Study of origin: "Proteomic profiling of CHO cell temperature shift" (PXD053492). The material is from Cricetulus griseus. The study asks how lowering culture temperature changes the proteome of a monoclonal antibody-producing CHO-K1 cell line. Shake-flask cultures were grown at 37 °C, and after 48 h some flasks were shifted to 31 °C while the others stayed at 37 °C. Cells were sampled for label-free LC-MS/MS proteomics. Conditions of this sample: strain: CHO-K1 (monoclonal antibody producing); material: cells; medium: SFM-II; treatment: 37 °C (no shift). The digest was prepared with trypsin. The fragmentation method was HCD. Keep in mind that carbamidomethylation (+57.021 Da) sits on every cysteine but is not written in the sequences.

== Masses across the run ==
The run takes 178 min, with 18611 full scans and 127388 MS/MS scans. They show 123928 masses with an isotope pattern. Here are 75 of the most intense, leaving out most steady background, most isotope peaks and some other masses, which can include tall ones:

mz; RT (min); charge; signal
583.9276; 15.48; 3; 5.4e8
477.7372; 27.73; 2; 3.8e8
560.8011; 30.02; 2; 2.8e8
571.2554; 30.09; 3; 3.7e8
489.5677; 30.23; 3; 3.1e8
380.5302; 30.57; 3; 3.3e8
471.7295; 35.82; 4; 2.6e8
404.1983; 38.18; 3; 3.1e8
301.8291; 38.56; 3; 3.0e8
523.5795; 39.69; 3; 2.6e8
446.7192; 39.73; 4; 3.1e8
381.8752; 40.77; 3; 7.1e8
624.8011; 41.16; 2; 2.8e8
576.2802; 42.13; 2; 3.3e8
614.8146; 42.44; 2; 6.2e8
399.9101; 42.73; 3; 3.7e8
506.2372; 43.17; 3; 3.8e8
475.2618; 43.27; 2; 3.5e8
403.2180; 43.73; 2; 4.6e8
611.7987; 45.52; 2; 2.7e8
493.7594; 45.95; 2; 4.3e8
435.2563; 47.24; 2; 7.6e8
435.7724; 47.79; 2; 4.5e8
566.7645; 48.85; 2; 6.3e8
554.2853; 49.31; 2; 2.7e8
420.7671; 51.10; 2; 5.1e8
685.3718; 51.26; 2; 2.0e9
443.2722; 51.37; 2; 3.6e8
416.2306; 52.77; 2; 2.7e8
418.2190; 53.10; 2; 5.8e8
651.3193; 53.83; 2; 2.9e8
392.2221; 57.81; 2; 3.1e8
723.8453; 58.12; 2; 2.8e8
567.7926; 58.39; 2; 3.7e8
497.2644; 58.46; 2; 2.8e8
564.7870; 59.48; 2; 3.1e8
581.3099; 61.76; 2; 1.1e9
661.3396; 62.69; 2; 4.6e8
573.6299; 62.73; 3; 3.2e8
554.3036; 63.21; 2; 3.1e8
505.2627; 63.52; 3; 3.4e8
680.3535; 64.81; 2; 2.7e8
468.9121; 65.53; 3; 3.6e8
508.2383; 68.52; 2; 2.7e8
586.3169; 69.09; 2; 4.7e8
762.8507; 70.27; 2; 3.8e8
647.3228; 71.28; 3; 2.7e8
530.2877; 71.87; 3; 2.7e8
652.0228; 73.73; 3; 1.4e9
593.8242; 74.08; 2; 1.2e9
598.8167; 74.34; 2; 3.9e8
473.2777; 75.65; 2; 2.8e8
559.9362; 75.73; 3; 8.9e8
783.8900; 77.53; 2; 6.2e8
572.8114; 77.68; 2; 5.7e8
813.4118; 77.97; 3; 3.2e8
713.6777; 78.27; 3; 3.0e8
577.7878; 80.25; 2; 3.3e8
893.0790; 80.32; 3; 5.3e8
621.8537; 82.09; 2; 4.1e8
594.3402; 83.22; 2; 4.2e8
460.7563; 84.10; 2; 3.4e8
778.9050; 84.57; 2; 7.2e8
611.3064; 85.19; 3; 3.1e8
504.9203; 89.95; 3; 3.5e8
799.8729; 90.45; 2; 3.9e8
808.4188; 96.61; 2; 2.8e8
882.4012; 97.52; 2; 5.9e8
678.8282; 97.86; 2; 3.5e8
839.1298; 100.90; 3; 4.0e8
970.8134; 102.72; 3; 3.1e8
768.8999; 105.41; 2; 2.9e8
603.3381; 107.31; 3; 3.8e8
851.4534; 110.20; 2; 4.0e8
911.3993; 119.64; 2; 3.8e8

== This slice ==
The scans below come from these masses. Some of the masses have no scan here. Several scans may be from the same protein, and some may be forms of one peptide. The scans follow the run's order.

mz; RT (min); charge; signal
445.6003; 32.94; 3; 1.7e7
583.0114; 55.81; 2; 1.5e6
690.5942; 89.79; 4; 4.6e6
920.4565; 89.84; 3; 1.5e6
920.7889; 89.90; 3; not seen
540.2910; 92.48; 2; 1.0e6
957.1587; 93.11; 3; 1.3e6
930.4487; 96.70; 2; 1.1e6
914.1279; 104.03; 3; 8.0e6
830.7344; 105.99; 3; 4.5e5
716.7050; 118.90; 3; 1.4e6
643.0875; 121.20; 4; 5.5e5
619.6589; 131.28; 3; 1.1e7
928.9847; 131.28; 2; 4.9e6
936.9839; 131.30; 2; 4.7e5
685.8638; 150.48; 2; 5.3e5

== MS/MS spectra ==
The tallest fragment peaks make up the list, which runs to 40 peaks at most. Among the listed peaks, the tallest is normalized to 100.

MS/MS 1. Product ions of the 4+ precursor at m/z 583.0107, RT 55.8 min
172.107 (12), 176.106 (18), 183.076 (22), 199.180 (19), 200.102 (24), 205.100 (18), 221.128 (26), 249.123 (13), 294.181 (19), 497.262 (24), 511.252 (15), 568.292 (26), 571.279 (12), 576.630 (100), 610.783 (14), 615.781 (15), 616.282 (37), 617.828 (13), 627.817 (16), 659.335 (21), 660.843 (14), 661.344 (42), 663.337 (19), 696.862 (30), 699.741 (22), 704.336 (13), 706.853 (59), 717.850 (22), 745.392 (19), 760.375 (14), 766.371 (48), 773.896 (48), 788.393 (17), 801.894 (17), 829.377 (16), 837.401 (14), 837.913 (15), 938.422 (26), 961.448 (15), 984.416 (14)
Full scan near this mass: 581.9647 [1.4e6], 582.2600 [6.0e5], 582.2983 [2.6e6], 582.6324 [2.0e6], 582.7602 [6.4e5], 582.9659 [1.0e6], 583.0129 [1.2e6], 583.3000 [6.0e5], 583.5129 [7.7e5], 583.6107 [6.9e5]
Sequence: FTMDCAAPTIHVYEHHENR as its M+1 isotope (strong, 90%)
Source protein: MPN domain-containing protein (A0A8C2MY42)
Fragment matches: 221.128 (a2+); 249.123 (b2+); 511.252 (y12+++); 610.783 (y9++); 717.850 (y11++); 766.371 (y12++); 801.894 (y13++); 837.401 (y14++); 984.416 (y7+)

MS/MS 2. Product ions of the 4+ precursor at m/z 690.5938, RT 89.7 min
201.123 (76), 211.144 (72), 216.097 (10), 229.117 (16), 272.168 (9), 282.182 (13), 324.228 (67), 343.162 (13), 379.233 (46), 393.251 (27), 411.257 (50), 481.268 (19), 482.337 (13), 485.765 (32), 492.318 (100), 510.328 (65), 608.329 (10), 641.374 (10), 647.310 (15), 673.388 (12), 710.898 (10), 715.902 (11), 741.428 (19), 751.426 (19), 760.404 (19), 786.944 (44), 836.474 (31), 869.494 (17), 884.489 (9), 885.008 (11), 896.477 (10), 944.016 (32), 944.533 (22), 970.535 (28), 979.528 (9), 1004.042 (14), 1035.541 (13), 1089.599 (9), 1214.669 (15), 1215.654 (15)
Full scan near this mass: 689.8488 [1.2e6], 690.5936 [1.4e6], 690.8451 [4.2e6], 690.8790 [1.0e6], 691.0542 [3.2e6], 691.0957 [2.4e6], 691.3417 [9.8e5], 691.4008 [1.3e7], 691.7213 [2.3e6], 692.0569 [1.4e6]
Sequence: DINAYNGDEPTNKLPFPIIDDKNR (strong, 90%)
Source protein: Peroxiredoxin-6 (Prdx6, A0A8C2LBB3)
Fragment matches: 201.123 (a2+); 229.117 (b2+); 324.228 (internal PII); 343.162 (b3+); 485.765 (y8++); 647.310 (y5+); 760.404 (y6+); 884.489 (y15++); 970.535 (y8+); 1214.669 (y10+)

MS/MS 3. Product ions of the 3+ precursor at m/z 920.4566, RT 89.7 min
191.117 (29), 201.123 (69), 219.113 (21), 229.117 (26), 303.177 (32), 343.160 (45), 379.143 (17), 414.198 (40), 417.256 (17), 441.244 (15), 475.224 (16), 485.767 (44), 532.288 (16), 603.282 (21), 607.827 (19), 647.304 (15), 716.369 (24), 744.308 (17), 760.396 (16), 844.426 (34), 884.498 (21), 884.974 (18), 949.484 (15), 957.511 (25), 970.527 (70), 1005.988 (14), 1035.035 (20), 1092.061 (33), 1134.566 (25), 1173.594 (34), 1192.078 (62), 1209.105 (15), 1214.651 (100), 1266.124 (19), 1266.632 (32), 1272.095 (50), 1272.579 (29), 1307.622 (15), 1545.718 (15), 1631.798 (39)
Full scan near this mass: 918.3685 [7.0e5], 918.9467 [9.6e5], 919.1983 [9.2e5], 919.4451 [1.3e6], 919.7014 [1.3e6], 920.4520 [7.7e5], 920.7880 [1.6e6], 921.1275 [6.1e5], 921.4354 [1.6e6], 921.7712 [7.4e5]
Same neutral mass as scan 2, at another charge and at about the same time. The peaks in common include scan 2's b2+, b3+, y5+, y6+, y8+, y8++, y10+ and y15++.
Sequence: DINAYNGDEPTNKLPFPIIDDKNR (very strong, 99%)
Source protein: Peroxiredoxin-6 (Prdx6, A0A8C2LBB3)
Fragment matches: 201.123 (a2+); 229.117 (b2+); 343.160 (b3+); 414.198 (b4+); 417.256 (y3+); 441.244 (internal PTNK); 485.767 (y8++); 532.288 (y4+); 607.827 (y10++); 647.304 (y5+); 760.396 (y6+); 844.426 (y22+++); 884.498 (y15++); 970.527 (y8+); 1035.035 (y18++); 1092.061 (y19++); 1173.594 (y20++); 1209.105 (y21++); 1214.651 (y10+); 1266.124 (y22++); 1266.632 (y22++ M+1); 1545.718 (b14+)

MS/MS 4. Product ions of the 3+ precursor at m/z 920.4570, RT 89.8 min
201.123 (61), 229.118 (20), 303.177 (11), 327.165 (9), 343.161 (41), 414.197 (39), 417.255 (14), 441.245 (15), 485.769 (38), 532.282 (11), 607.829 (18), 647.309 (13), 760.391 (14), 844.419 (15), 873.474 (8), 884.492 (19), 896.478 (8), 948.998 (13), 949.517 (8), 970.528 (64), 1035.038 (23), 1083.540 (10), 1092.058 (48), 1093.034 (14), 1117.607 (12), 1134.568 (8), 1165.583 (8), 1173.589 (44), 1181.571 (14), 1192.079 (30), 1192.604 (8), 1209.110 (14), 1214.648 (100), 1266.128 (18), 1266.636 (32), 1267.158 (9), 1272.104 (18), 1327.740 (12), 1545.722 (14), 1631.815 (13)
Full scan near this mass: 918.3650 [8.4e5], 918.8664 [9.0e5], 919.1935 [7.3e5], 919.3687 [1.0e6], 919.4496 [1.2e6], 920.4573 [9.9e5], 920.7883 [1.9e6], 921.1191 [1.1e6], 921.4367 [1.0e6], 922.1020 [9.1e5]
Same precursor as scan 3 and at about the same time. The peaks in common include scan 3's y10++, y15++, y18++, y19++, y20++, y21++, y22++ and y22+++.
Sequence: DINAYNGDEPTNKLPFPIIDDKNR (very strong, 99%)
Source protein: Peroxiredoxin-6 (Prdx6, A0A8C2LBB3)
Fragment matches: 201.123 (a2+); 229.118 (b2+); 343.161 (b3+); 414.197 (b4+); 417.255 (y3+); 441.245 (internal PTNK); 485.769 (y8++); 532.282 (y4+); 607.829 (y10++); 647.309 (y5+); 760.391 (y6+); 844.419 (y22+++); 873.474 (y7+); 884.492 (y15++); 970.528 (y8+); 1035.038 (y18++); 1083.540 (y19-NH3++); 1092.058 (y19++); 1117.607 (y9+); 1173.589 (y20++); 1209.110 (y21++); 1214.648 (y10+); 1266.128 (y22++); 1266.636 (y22++ M+1); 1327.740 (y11+); 1545.722 (b14+)

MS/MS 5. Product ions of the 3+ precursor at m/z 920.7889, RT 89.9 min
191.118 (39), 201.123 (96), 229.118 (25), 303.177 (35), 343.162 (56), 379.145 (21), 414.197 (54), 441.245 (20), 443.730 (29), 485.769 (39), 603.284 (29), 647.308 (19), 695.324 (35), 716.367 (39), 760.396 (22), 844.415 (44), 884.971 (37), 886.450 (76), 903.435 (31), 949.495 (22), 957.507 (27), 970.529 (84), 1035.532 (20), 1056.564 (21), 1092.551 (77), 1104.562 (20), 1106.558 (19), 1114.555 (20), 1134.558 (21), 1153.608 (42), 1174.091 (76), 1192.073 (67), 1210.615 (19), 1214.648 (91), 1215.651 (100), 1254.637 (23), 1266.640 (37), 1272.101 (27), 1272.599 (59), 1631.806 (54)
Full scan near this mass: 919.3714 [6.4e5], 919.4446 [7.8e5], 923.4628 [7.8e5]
Relative to scan 4, this peptide measures about 1.00 Da heavier. Recurring here: scan 4's b2+, b3+, b4+, y5+, y6+, y8+, y8++ and y10+. Shifted by that mass, divided by the ion's charge: that scan's y15++ to 884.971, y18++ to 1035.532, y19++ to 1092.551, y20++ to 1174.091, y22++ to 1266.640.
Sequence: DINAYNGDEPTN[Deamidated]KLPFPIIDDKNR (strong, 85%)
Source protein: Peroxiredoxin-6 (Prdx6, A0A8C2LBB3)
Fragment matches: 201.123 (a2+); 229.118 (b2+); 343.162 (b3+); 414.197 (b4+); 485.769 (y8++); 647.308 (y5+); 760.396 (y6+); 884.971 (y15++); 949.495 (y16++); 970.529 (y8+); 1035.532 (y18++); 1092.551 (y19++); 1174.091 (y20++); 1214.648 (y10+); 1215.651 (y10+ M+1); 1266.640 (y22++)

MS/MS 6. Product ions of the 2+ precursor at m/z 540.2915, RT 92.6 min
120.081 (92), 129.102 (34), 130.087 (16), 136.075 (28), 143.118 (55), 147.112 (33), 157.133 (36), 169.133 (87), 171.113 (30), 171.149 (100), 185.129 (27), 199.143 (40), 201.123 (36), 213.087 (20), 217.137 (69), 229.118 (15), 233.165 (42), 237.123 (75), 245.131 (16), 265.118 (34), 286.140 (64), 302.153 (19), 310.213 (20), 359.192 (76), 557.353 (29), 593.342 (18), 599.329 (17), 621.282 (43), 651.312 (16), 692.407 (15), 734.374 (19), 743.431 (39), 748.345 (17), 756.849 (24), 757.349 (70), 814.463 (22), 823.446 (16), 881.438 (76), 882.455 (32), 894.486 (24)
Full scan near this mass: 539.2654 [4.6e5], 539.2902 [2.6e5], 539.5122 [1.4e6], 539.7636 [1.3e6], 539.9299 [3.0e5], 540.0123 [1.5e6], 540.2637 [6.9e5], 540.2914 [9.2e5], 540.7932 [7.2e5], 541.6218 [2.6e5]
Sequence: VVFIFDPDK (very strong, 99%)
Source protein: Peroxiredoxin-6 (Prdx6, A0A8C2LBB3)
Fragment matches: 120.081 (immonium F); 129.102 (y1-H2O+); 130.087 (y1-NH3+); 147.112 (y1+); 171.149 (a2+); 199.143 (b2+); 359.192 (y3+); 621.282 (y5+); 734.374 (y6+); 881.438 (y7+)

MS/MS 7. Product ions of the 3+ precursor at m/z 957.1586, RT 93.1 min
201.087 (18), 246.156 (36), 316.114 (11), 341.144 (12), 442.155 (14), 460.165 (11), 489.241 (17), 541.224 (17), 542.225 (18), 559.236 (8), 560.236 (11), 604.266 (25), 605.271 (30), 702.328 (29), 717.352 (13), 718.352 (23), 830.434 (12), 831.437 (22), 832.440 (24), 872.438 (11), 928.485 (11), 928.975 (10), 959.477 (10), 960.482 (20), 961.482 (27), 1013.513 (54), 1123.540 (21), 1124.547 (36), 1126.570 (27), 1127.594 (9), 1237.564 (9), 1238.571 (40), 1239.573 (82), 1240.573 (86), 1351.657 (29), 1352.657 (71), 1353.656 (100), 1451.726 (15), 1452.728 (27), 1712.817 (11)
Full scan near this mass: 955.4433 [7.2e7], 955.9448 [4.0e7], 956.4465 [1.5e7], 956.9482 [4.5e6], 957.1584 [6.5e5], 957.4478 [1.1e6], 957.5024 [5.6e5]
Sequence: KVATPVDWKEGDSVMVLPTIPEEEAK as its M+1 isotope (weak, 60%)
Source protein: Peroxiredoxin-6 (Prdx6, A0A8C2LBB3), if the peptide is right
Fragment matches: 605.271 (y5+); 702.328 (y6+); 928.485 (b17++); 1013.513 (y9+); 1352.657 (b25-H2O++)

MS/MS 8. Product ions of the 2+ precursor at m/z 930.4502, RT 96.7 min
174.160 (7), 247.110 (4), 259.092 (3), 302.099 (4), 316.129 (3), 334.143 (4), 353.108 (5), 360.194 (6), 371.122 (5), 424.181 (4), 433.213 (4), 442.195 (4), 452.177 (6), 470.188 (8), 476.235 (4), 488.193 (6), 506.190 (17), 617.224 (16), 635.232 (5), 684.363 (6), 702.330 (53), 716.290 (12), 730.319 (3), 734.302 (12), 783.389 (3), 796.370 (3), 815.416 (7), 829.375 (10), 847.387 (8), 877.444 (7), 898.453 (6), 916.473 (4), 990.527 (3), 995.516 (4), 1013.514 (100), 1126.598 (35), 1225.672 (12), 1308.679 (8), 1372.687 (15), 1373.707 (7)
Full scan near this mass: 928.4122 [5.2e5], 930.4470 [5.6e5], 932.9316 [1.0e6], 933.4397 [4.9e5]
Sequence: EGDSVM[Oxidation]VLPTIPEEEAK (very strong, 99%)
Source protein: Peroxiredoxin-6 (Prdx6, A0A8C2LBB3)
Fragment matches: 247.110 (internal VM[Oxidation]); 259.092 (internal EE); 302.099 (b3+); 334.143 (internal SVM[Oxidation]); 360.194 (internal M[Oxidation]VL); 371.122 (b4-H2O+); 433.213 (internal SVM[Oxidation]V); 470.188 (b5-H2O+); 476.235 (y4+); 488.193 (b5+); 617.224 (b6-H2O+); 635.232 (b6+); 702.330 (y6+); 716.290 (b7-H2O+); 734.302 (b7+); 783.389 (b8-CH4SO+); 815.416 (y7+); 829.375 (b8-H2O+); 847.387 (b8+); 898.453 (y8-H2O+); 916.473 (y8+); 995.516 (y9-H2O+); 1013.514 (y9+); 1126.598 (y10+); 1225.672 (y11+); 1372.687 (y12+)

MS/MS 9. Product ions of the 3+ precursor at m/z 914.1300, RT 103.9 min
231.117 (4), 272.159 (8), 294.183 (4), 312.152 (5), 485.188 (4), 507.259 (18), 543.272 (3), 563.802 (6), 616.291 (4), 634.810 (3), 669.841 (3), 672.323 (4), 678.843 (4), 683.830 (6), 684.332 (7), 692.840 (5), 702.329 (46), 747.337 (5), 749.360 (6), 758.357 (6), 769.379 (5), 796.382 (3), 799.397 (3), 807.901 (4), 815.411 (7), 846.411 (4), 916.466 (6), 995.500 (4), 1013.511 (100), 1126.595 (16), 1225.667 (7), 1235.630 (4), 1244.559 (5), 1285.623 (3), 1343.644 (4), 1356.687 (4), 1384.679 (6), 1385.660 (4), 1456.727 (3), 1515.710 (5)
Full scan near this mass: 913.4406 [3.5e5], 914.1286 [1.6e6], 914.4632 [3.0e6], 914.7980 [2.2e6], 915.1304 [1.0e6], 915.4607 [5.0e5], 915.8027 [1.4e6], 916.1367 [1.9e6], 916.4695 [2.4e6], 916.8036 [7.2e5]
Compared with scan 8, the neutral mass is about 880.48 Da heavier. Shared peaks include that scan's y6+, y7+, y8+, y9+, y10+ and y11+. Moved by the same mass: scan 8's b6+ to 1515.710 (b14+ here).
Sequence: VATPVDWKEGDSVMVLPTIPEEEAK (strong, 90%)
Source protein: Peroxiredoxin-6 (Prdx6, A0A8C2LBB3)
Fragment matches: 231.117 (internal VM); 272.159 (b3+); 312.152 (internal PVD); 485.188 (internal PEEE); 507.259 (y9++); 563.802 (y10++); 669.841 (y12-H2O++); 683.830 (b13-H2O++); 684.332 (b13-H2O++ M+1); 692.840 (b13++); 702.329 (y6+); 749.360 (b14-H2O++); 758.357 (b14++); 769.379 (b7+); 807.901 (b15++); 815.411 (y7+); 916.466 (y8+); 995.500 (y9-H2O+); 1013.511 (y9+); 1126.595 (y10+); 1225.667 (y11+); 1356.687 (y12+); 1384.679 (b13+); 1515.710 (b14+)

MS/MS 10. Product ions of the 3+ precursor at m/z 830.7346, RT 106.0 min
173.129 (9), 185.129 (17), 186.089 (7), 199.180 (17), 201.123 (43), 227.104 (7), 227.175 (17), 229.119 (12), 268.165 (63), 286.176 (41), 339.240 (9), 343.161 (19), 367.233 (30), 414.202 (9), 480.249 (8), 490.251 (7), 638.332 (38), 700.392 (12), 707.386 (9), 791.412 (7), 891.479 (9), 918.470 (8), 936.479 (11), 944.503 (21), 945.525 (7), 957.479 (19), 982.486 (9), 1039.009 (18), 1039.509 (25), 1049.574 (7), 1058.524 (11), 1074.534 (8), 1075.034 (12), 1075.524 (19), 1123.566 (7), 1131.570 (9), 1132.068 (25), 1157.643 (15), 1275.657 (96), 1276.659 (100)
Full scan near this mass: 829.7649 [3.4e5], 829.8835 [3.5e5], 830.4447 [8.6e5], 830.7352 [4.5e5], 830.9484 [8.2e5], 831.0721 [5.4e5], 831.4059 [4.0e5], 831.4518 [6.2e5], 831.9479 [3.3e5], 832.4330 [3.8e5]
Against scan 5, this peptide measures about 270.16 Da lighter. Recurring here: scan 5's b2+, b3+ and b4+. Shifted by that mass, divided by the ion's charge: that scan's y10+ to 944.503 (y8+ here), y19++ to 957.479 (y17++ here), y20++ to 1039.009 (y18++ here), y22++ to 1131.570 (y20++ here).
Sequence: DINAYN[Deamidated]GDEPTNKLPFPIIDDK (moderate, 70%) / DINAYNGDEPTN[Deamidated]KLPFPIIDDK (very weak, 15%)
These differ only in where the modification sits.
Source protein: Peroxiredoxin-6 (Prdx6, A0A8C2LBB3), if the peptide is right
Fragment matches for the first candidate: 201.123 (a2+); 229.119 (b2+); 339.240 (internal KLP); 343.161 (b3+); 414.202 (b4+); 490.251 (y4+); 700.392 (y6+); 944.503 (y8+); 957.479 (y17++); 1039.009 (y18++); 1039.509 (y18++ M+1); 1074.534 (y19++); 1075.034 (y19++ M+1); 1131.570 (y20++)

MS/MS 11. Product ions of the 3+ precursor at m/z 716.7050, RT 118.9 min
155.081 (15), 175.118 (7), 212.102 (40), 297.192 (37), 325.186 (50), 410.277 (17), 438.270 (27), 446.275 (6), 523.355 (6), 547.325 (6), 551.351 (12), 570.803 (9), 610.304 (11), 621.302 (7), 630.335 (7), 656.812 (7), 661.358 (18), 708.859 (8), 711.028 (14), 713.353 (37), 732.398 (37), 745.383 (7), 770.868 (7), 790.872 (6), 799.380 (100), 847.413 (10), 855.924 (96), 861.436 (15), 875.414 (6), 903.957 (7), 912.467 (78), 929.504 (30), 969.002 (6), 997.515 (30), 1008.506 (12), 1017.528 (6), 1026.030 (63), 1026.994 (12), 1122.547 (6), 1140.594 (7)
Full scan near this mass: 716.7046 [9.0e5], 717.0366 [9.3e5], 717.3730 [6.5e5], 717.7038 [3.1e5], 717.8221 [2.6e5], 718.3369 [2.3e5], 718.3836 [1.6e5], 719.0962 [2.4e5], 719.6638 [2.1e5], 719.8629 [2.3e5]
Sequence: PGGLLLGDLAPNFEANTTIGR + a sodium ion in place of a proton (+21.982 Da) (site open) (strong, 90%)
Source protein: Peroxiredoxin-6 (Prdx6, A0A8C2LBB3)
Fragment matches: 155.081 (b2+); 175.118 (y1+); 212.102 (b3+); 297.192 (a4+); 325.186 (b4+); 410.277 (a5+); 438.270 (b5+); 446.275 (y4+); 523.355 (a6+); 547.325 (y5+); 551.351 (b6+); 610.304 (y11++); 661.358 (y6+); 711.028 (p-NH3+++); 732.398 (y7+); 745.383 (b8+); 770.868 (y14++); 790.872 (y15-NH3++); 799.380 (y15++); 847.413 (y16-NH3++); 855.924 (y16++); 861.436 (y8+); 903.957 (y17-NH3++); 912.467 (y17++); 929.504 (b10+); 969.002 (y18++); 997.515 (y19++); 1008.506 (y9+); 1026.030 (y20++); 1122.547 (y10+); 1140.594 (b12+)

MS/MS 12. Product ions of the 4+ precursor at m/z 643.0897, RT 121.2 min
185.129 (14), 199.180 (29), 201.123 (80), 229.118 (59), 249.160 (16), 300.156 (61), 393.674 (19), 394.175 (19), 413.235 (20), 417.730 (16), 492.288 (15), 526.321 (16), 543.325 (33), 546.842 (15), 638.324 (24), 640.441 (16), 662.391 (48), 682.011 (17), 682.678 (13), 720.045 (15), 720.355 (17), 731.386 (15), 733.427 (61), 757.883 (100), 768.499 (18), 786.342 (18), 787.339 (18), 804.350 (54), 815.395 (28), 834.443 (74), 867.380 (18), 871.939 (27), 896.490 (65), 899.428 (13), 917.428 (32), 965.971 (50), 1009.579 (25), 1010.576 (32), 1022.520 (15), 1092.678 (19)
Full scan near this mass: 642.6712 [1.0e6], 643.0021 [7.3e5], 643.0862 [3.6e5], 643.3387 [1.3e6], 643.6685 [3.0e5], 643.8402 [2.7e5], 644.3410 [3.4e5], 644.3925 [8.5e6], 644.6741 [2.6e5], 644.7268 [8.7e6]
Sequence: DLAILLGMLDPAEKDDKGMPVTAR (strong, 90%)
Source protein: Peroxiredoxin-6 (Prdx6, A0A8C2LBB3)
Fragment matches: 185.129 (internal LA); 201.123 (a2+); 229.118 (b2+); 300.156 (b3+); 413.235 (b4+); 526.321 (b5+); 543.325 (y5+); 682.011 (y19+++); 731.386 (y7+); 757.883 (y14++); 815.395 (y15++); 871.939 (y16++); 965.971 (y18++); 1022.520 (y19++)
Likely interfering peptide: QEGAPYTGILYAGIMLTK/3 at m/z 642.67, with 492.288 (y4+); 662.391 (y6+); 733.427 (y7+); 804.350 (b8+); 896.490 (y8+); 1009.579 (y9+)

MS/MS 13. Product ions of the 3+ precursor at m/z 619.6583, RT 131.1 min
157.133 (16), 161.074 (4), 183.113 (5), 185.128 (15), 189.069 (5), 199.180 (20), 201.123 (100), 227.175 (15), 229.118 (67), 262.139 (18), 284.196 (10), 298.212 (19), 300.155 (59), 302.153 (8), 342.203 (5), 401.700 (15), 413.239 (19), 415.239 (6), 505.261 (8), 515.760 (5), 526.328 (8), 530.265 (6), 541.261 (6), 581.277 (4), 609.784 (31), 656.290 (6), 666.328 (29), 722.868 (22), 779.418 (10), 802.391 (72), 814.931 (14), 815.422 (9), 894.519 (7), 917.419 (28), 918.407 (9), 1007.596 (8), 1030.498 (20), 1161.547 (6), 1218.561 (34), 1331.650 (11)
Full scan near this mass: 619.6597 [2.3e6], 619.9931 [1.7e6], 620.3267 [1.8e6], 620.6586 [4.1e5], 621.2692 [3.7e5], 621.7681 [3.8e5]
Against scan 12, the neutral mass is about 712.38 Da lighter. Recurring here: scan 12's b2+, b3+, b4+ and b5+. Shifted by that mass, divided by the ion's charge: that scan's y14++ to 401.700 (y7++ here), y16++ to 515.760 (y9++ here), y18++ to 609.784 (y11++ here), y19++ to 666.328 (y12++ here).
Sequence: DLAILLGMLDPAEKDDK (very strong, 99%)
Source protein: Peroxiredoxin-6 (Prdx6, A0A8C2LBB3)
Fragment matches: 157.133 (internal LA-CO); 161.074 (internal GM-CO); 185.128 (internal LA); 189.069 (internal GM); 199.180 (internal IL-CO); 201.123 (a2+); 227.175 (internal IL); 229.118 (b2+); 262.139 (y2+); 284.196 (internal LLG); 298.212 (internal LAI); 300.155 (b3+); 302.153 (internal LGM); 401.700 (y7++); 413.239 (b4+); 415.239 (internal LLGM); 505.261 (y4+); 515.760 (y9++); 526.328 (b5+); 541.261 (internal PAEKD); 581.277 (y10++); 609.784 (y11++); 656.290 (internal PAEKDD); 666.328 (y12++); 722.868 (y13++); 779.418 (y14++); 802.391 (y7+); 814.931 (y15++); 917.419 (y8+); 1030.498 (y9+); 1161.547 (y10+); 1218.561 (y11+); 1331.650 (y12+)

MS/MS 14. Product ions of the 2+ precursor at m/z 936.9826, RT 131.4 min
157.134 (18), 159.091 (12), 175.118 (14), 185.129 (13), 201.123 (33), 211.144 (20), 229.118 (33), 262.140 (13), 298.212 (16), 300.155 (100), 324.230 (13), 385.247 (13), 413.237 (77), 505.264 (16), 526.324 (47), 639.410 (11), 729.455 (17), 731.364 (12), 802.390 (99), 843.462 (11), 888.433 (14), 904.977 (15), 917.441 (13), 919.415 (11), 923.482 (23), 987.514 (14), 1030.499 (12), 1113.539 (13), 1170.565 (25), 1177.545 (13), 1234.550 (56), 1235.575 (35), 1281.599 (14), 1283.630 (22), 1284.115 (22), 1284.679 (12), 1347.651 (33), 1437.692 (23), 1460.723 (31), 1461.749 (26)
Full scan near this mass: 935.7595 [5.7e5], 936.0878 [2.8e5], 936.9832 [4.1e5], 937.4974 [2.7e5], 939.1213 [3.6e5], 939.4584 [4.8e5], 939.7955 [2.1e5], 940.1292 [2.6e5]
Relative to scan 13, the neutral mass is about 16.00 Da heavier. Recurring here: that scan's b2+, b3+, b4+, b5+, y2+, y4+, y7+ and y9+. Shifted by that mass: that scan's y10+ to 1177.545, y11+ to 1234.550, y12+ to 1347.651.
Sequence: DLAILLGM[Oxidation]LDPAEKDDK (very strong, 99%)
Source protein: Peroxiredoxin-6 (Prdx6, A0A8C2LBB3)
Fragment matches: 157.134 (internal LA-CO); 185.129 (internal LA); 201.123 (a2+); 229.118 (b2+); 262.140 (y2+); 298.212 (internal LAI); 300.155 (b3+); 385.247 (a4+); 413.237 (b4+); 505.264 (y4+); 526.324 (b5+); 639.410 (b6+); 802.390 (y7+); 843.462 (b8+); 1030.499 (y9+); 1113.539 (y10-CH4SO+); 1170.565 (y11-CH4SO+); 1177.545 (y10+); 1234.550 (y11+); 1347.651 (y12+); 1460.723 (y13+)

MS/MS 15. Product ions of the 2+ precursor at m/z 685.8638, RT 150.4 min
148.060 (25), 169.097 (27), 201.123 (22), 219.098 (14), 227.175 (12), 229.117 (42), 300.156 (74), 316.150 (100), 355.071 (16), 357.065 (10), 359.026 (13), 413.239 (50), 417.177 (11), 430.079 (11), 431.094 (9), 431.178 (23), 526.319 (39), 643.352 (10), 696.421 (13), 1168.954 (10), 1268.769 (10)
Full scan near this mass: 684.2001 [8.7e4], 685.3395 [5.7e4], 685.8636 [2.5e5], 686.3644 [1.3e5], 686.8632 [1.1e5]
Relative to scan 13, the neutral mass is about 486.24 Da lighter. The peaks in common include that scan's b2+, b3+, b4+ and b5+. Moved by the same mass: that scan's y7+ to 316.150 (y3+ here), y8+ to 431.178 (y4+ here).
Sequence: DLAILLGMLDPAE (very strong, 99%)
Source protein: Peroxiredoxin-6 (Prdx6, A0A8C2LBB3)
Fragment matches: 148.060 (y1+); 169.097 (internal PA); 201.123 (a2+); 219.098 (y2+); 227.175 (internal IL); 229.117 (b2+); 300.156 (b3+); 316.150 (y3+); 413.239 (b4+); 417.177 (internal GMLD); 431.178 (y4+); 526.319 (b5+); 696.421 (b7+)

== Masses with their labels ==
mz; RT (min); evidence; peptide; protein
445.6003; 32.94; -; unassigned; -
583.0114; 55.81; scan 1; FTMDCAAPTIHVYEHHENR as its M+1 isotope; MPN domain-containing protein (A0A8C2MY42)
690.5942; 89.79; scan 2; DINAYNGDEPTNKLPFPIIDDKNR; Prdx6
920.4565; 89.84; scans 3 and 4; DINAYNGDEPTNKLPFPIIDDKNR; Prdx6
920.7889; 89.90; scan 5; DINAYNGDEPTN[Deamidated]KLPFPIIDDKNR; Prdx6
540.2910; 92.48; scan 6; VVFIFDPDK; Prdx6
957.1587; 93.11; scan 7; KVATPVDWKEGDSVMVLPTIPEEEAK as its M+1 isotope (uncertain); Prdx6, if the peptide is right
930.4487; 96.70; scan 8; EGDSVM[Oxidation]VLPTIPEEEAK; Prdx6
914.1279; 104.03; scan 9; VATPVDWKEGDSVMVLPTIPEEEAK; Prdx6
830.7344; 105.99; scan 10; DINAYN[Deamidated]GDEPTNKLPFPIIDDK (uncertain); Prdx6, if the peptide is right
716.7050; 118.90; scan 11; PGGLLLGDLAPNFEANTTIGR, carrying a sodium ion in place of a proton (+21.982 Da) at an undetermined site; Prdx6
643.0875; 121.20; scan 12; DLAILLGMLDPAEKDDKGMPVTAR; Prdx6
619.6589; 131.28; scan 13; DLAILLGMLDPAEKDDK; Prdx6
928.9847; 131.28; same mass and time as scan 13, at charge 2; DLAILLGMLDPAEKDDK; Prdx6
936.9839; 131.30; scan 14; DLAILLGM[Oxidation]LDPAEKDDK; Prdx6
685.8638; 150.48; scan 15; DLAILLGMLDPAE; Prdx6

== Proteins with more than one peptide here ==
- Scans 2, 3, 4, 5, 6, 8, 9, 11, 12, 13, 14 and 15: 8 peptides of Peroxiredoxin-6 (Prdx6, A0A8C2LBB3). These scans cover residues 2-22, 85-141 and 175-199 of its 224 residues. Scans 7 and 10 may belong here too.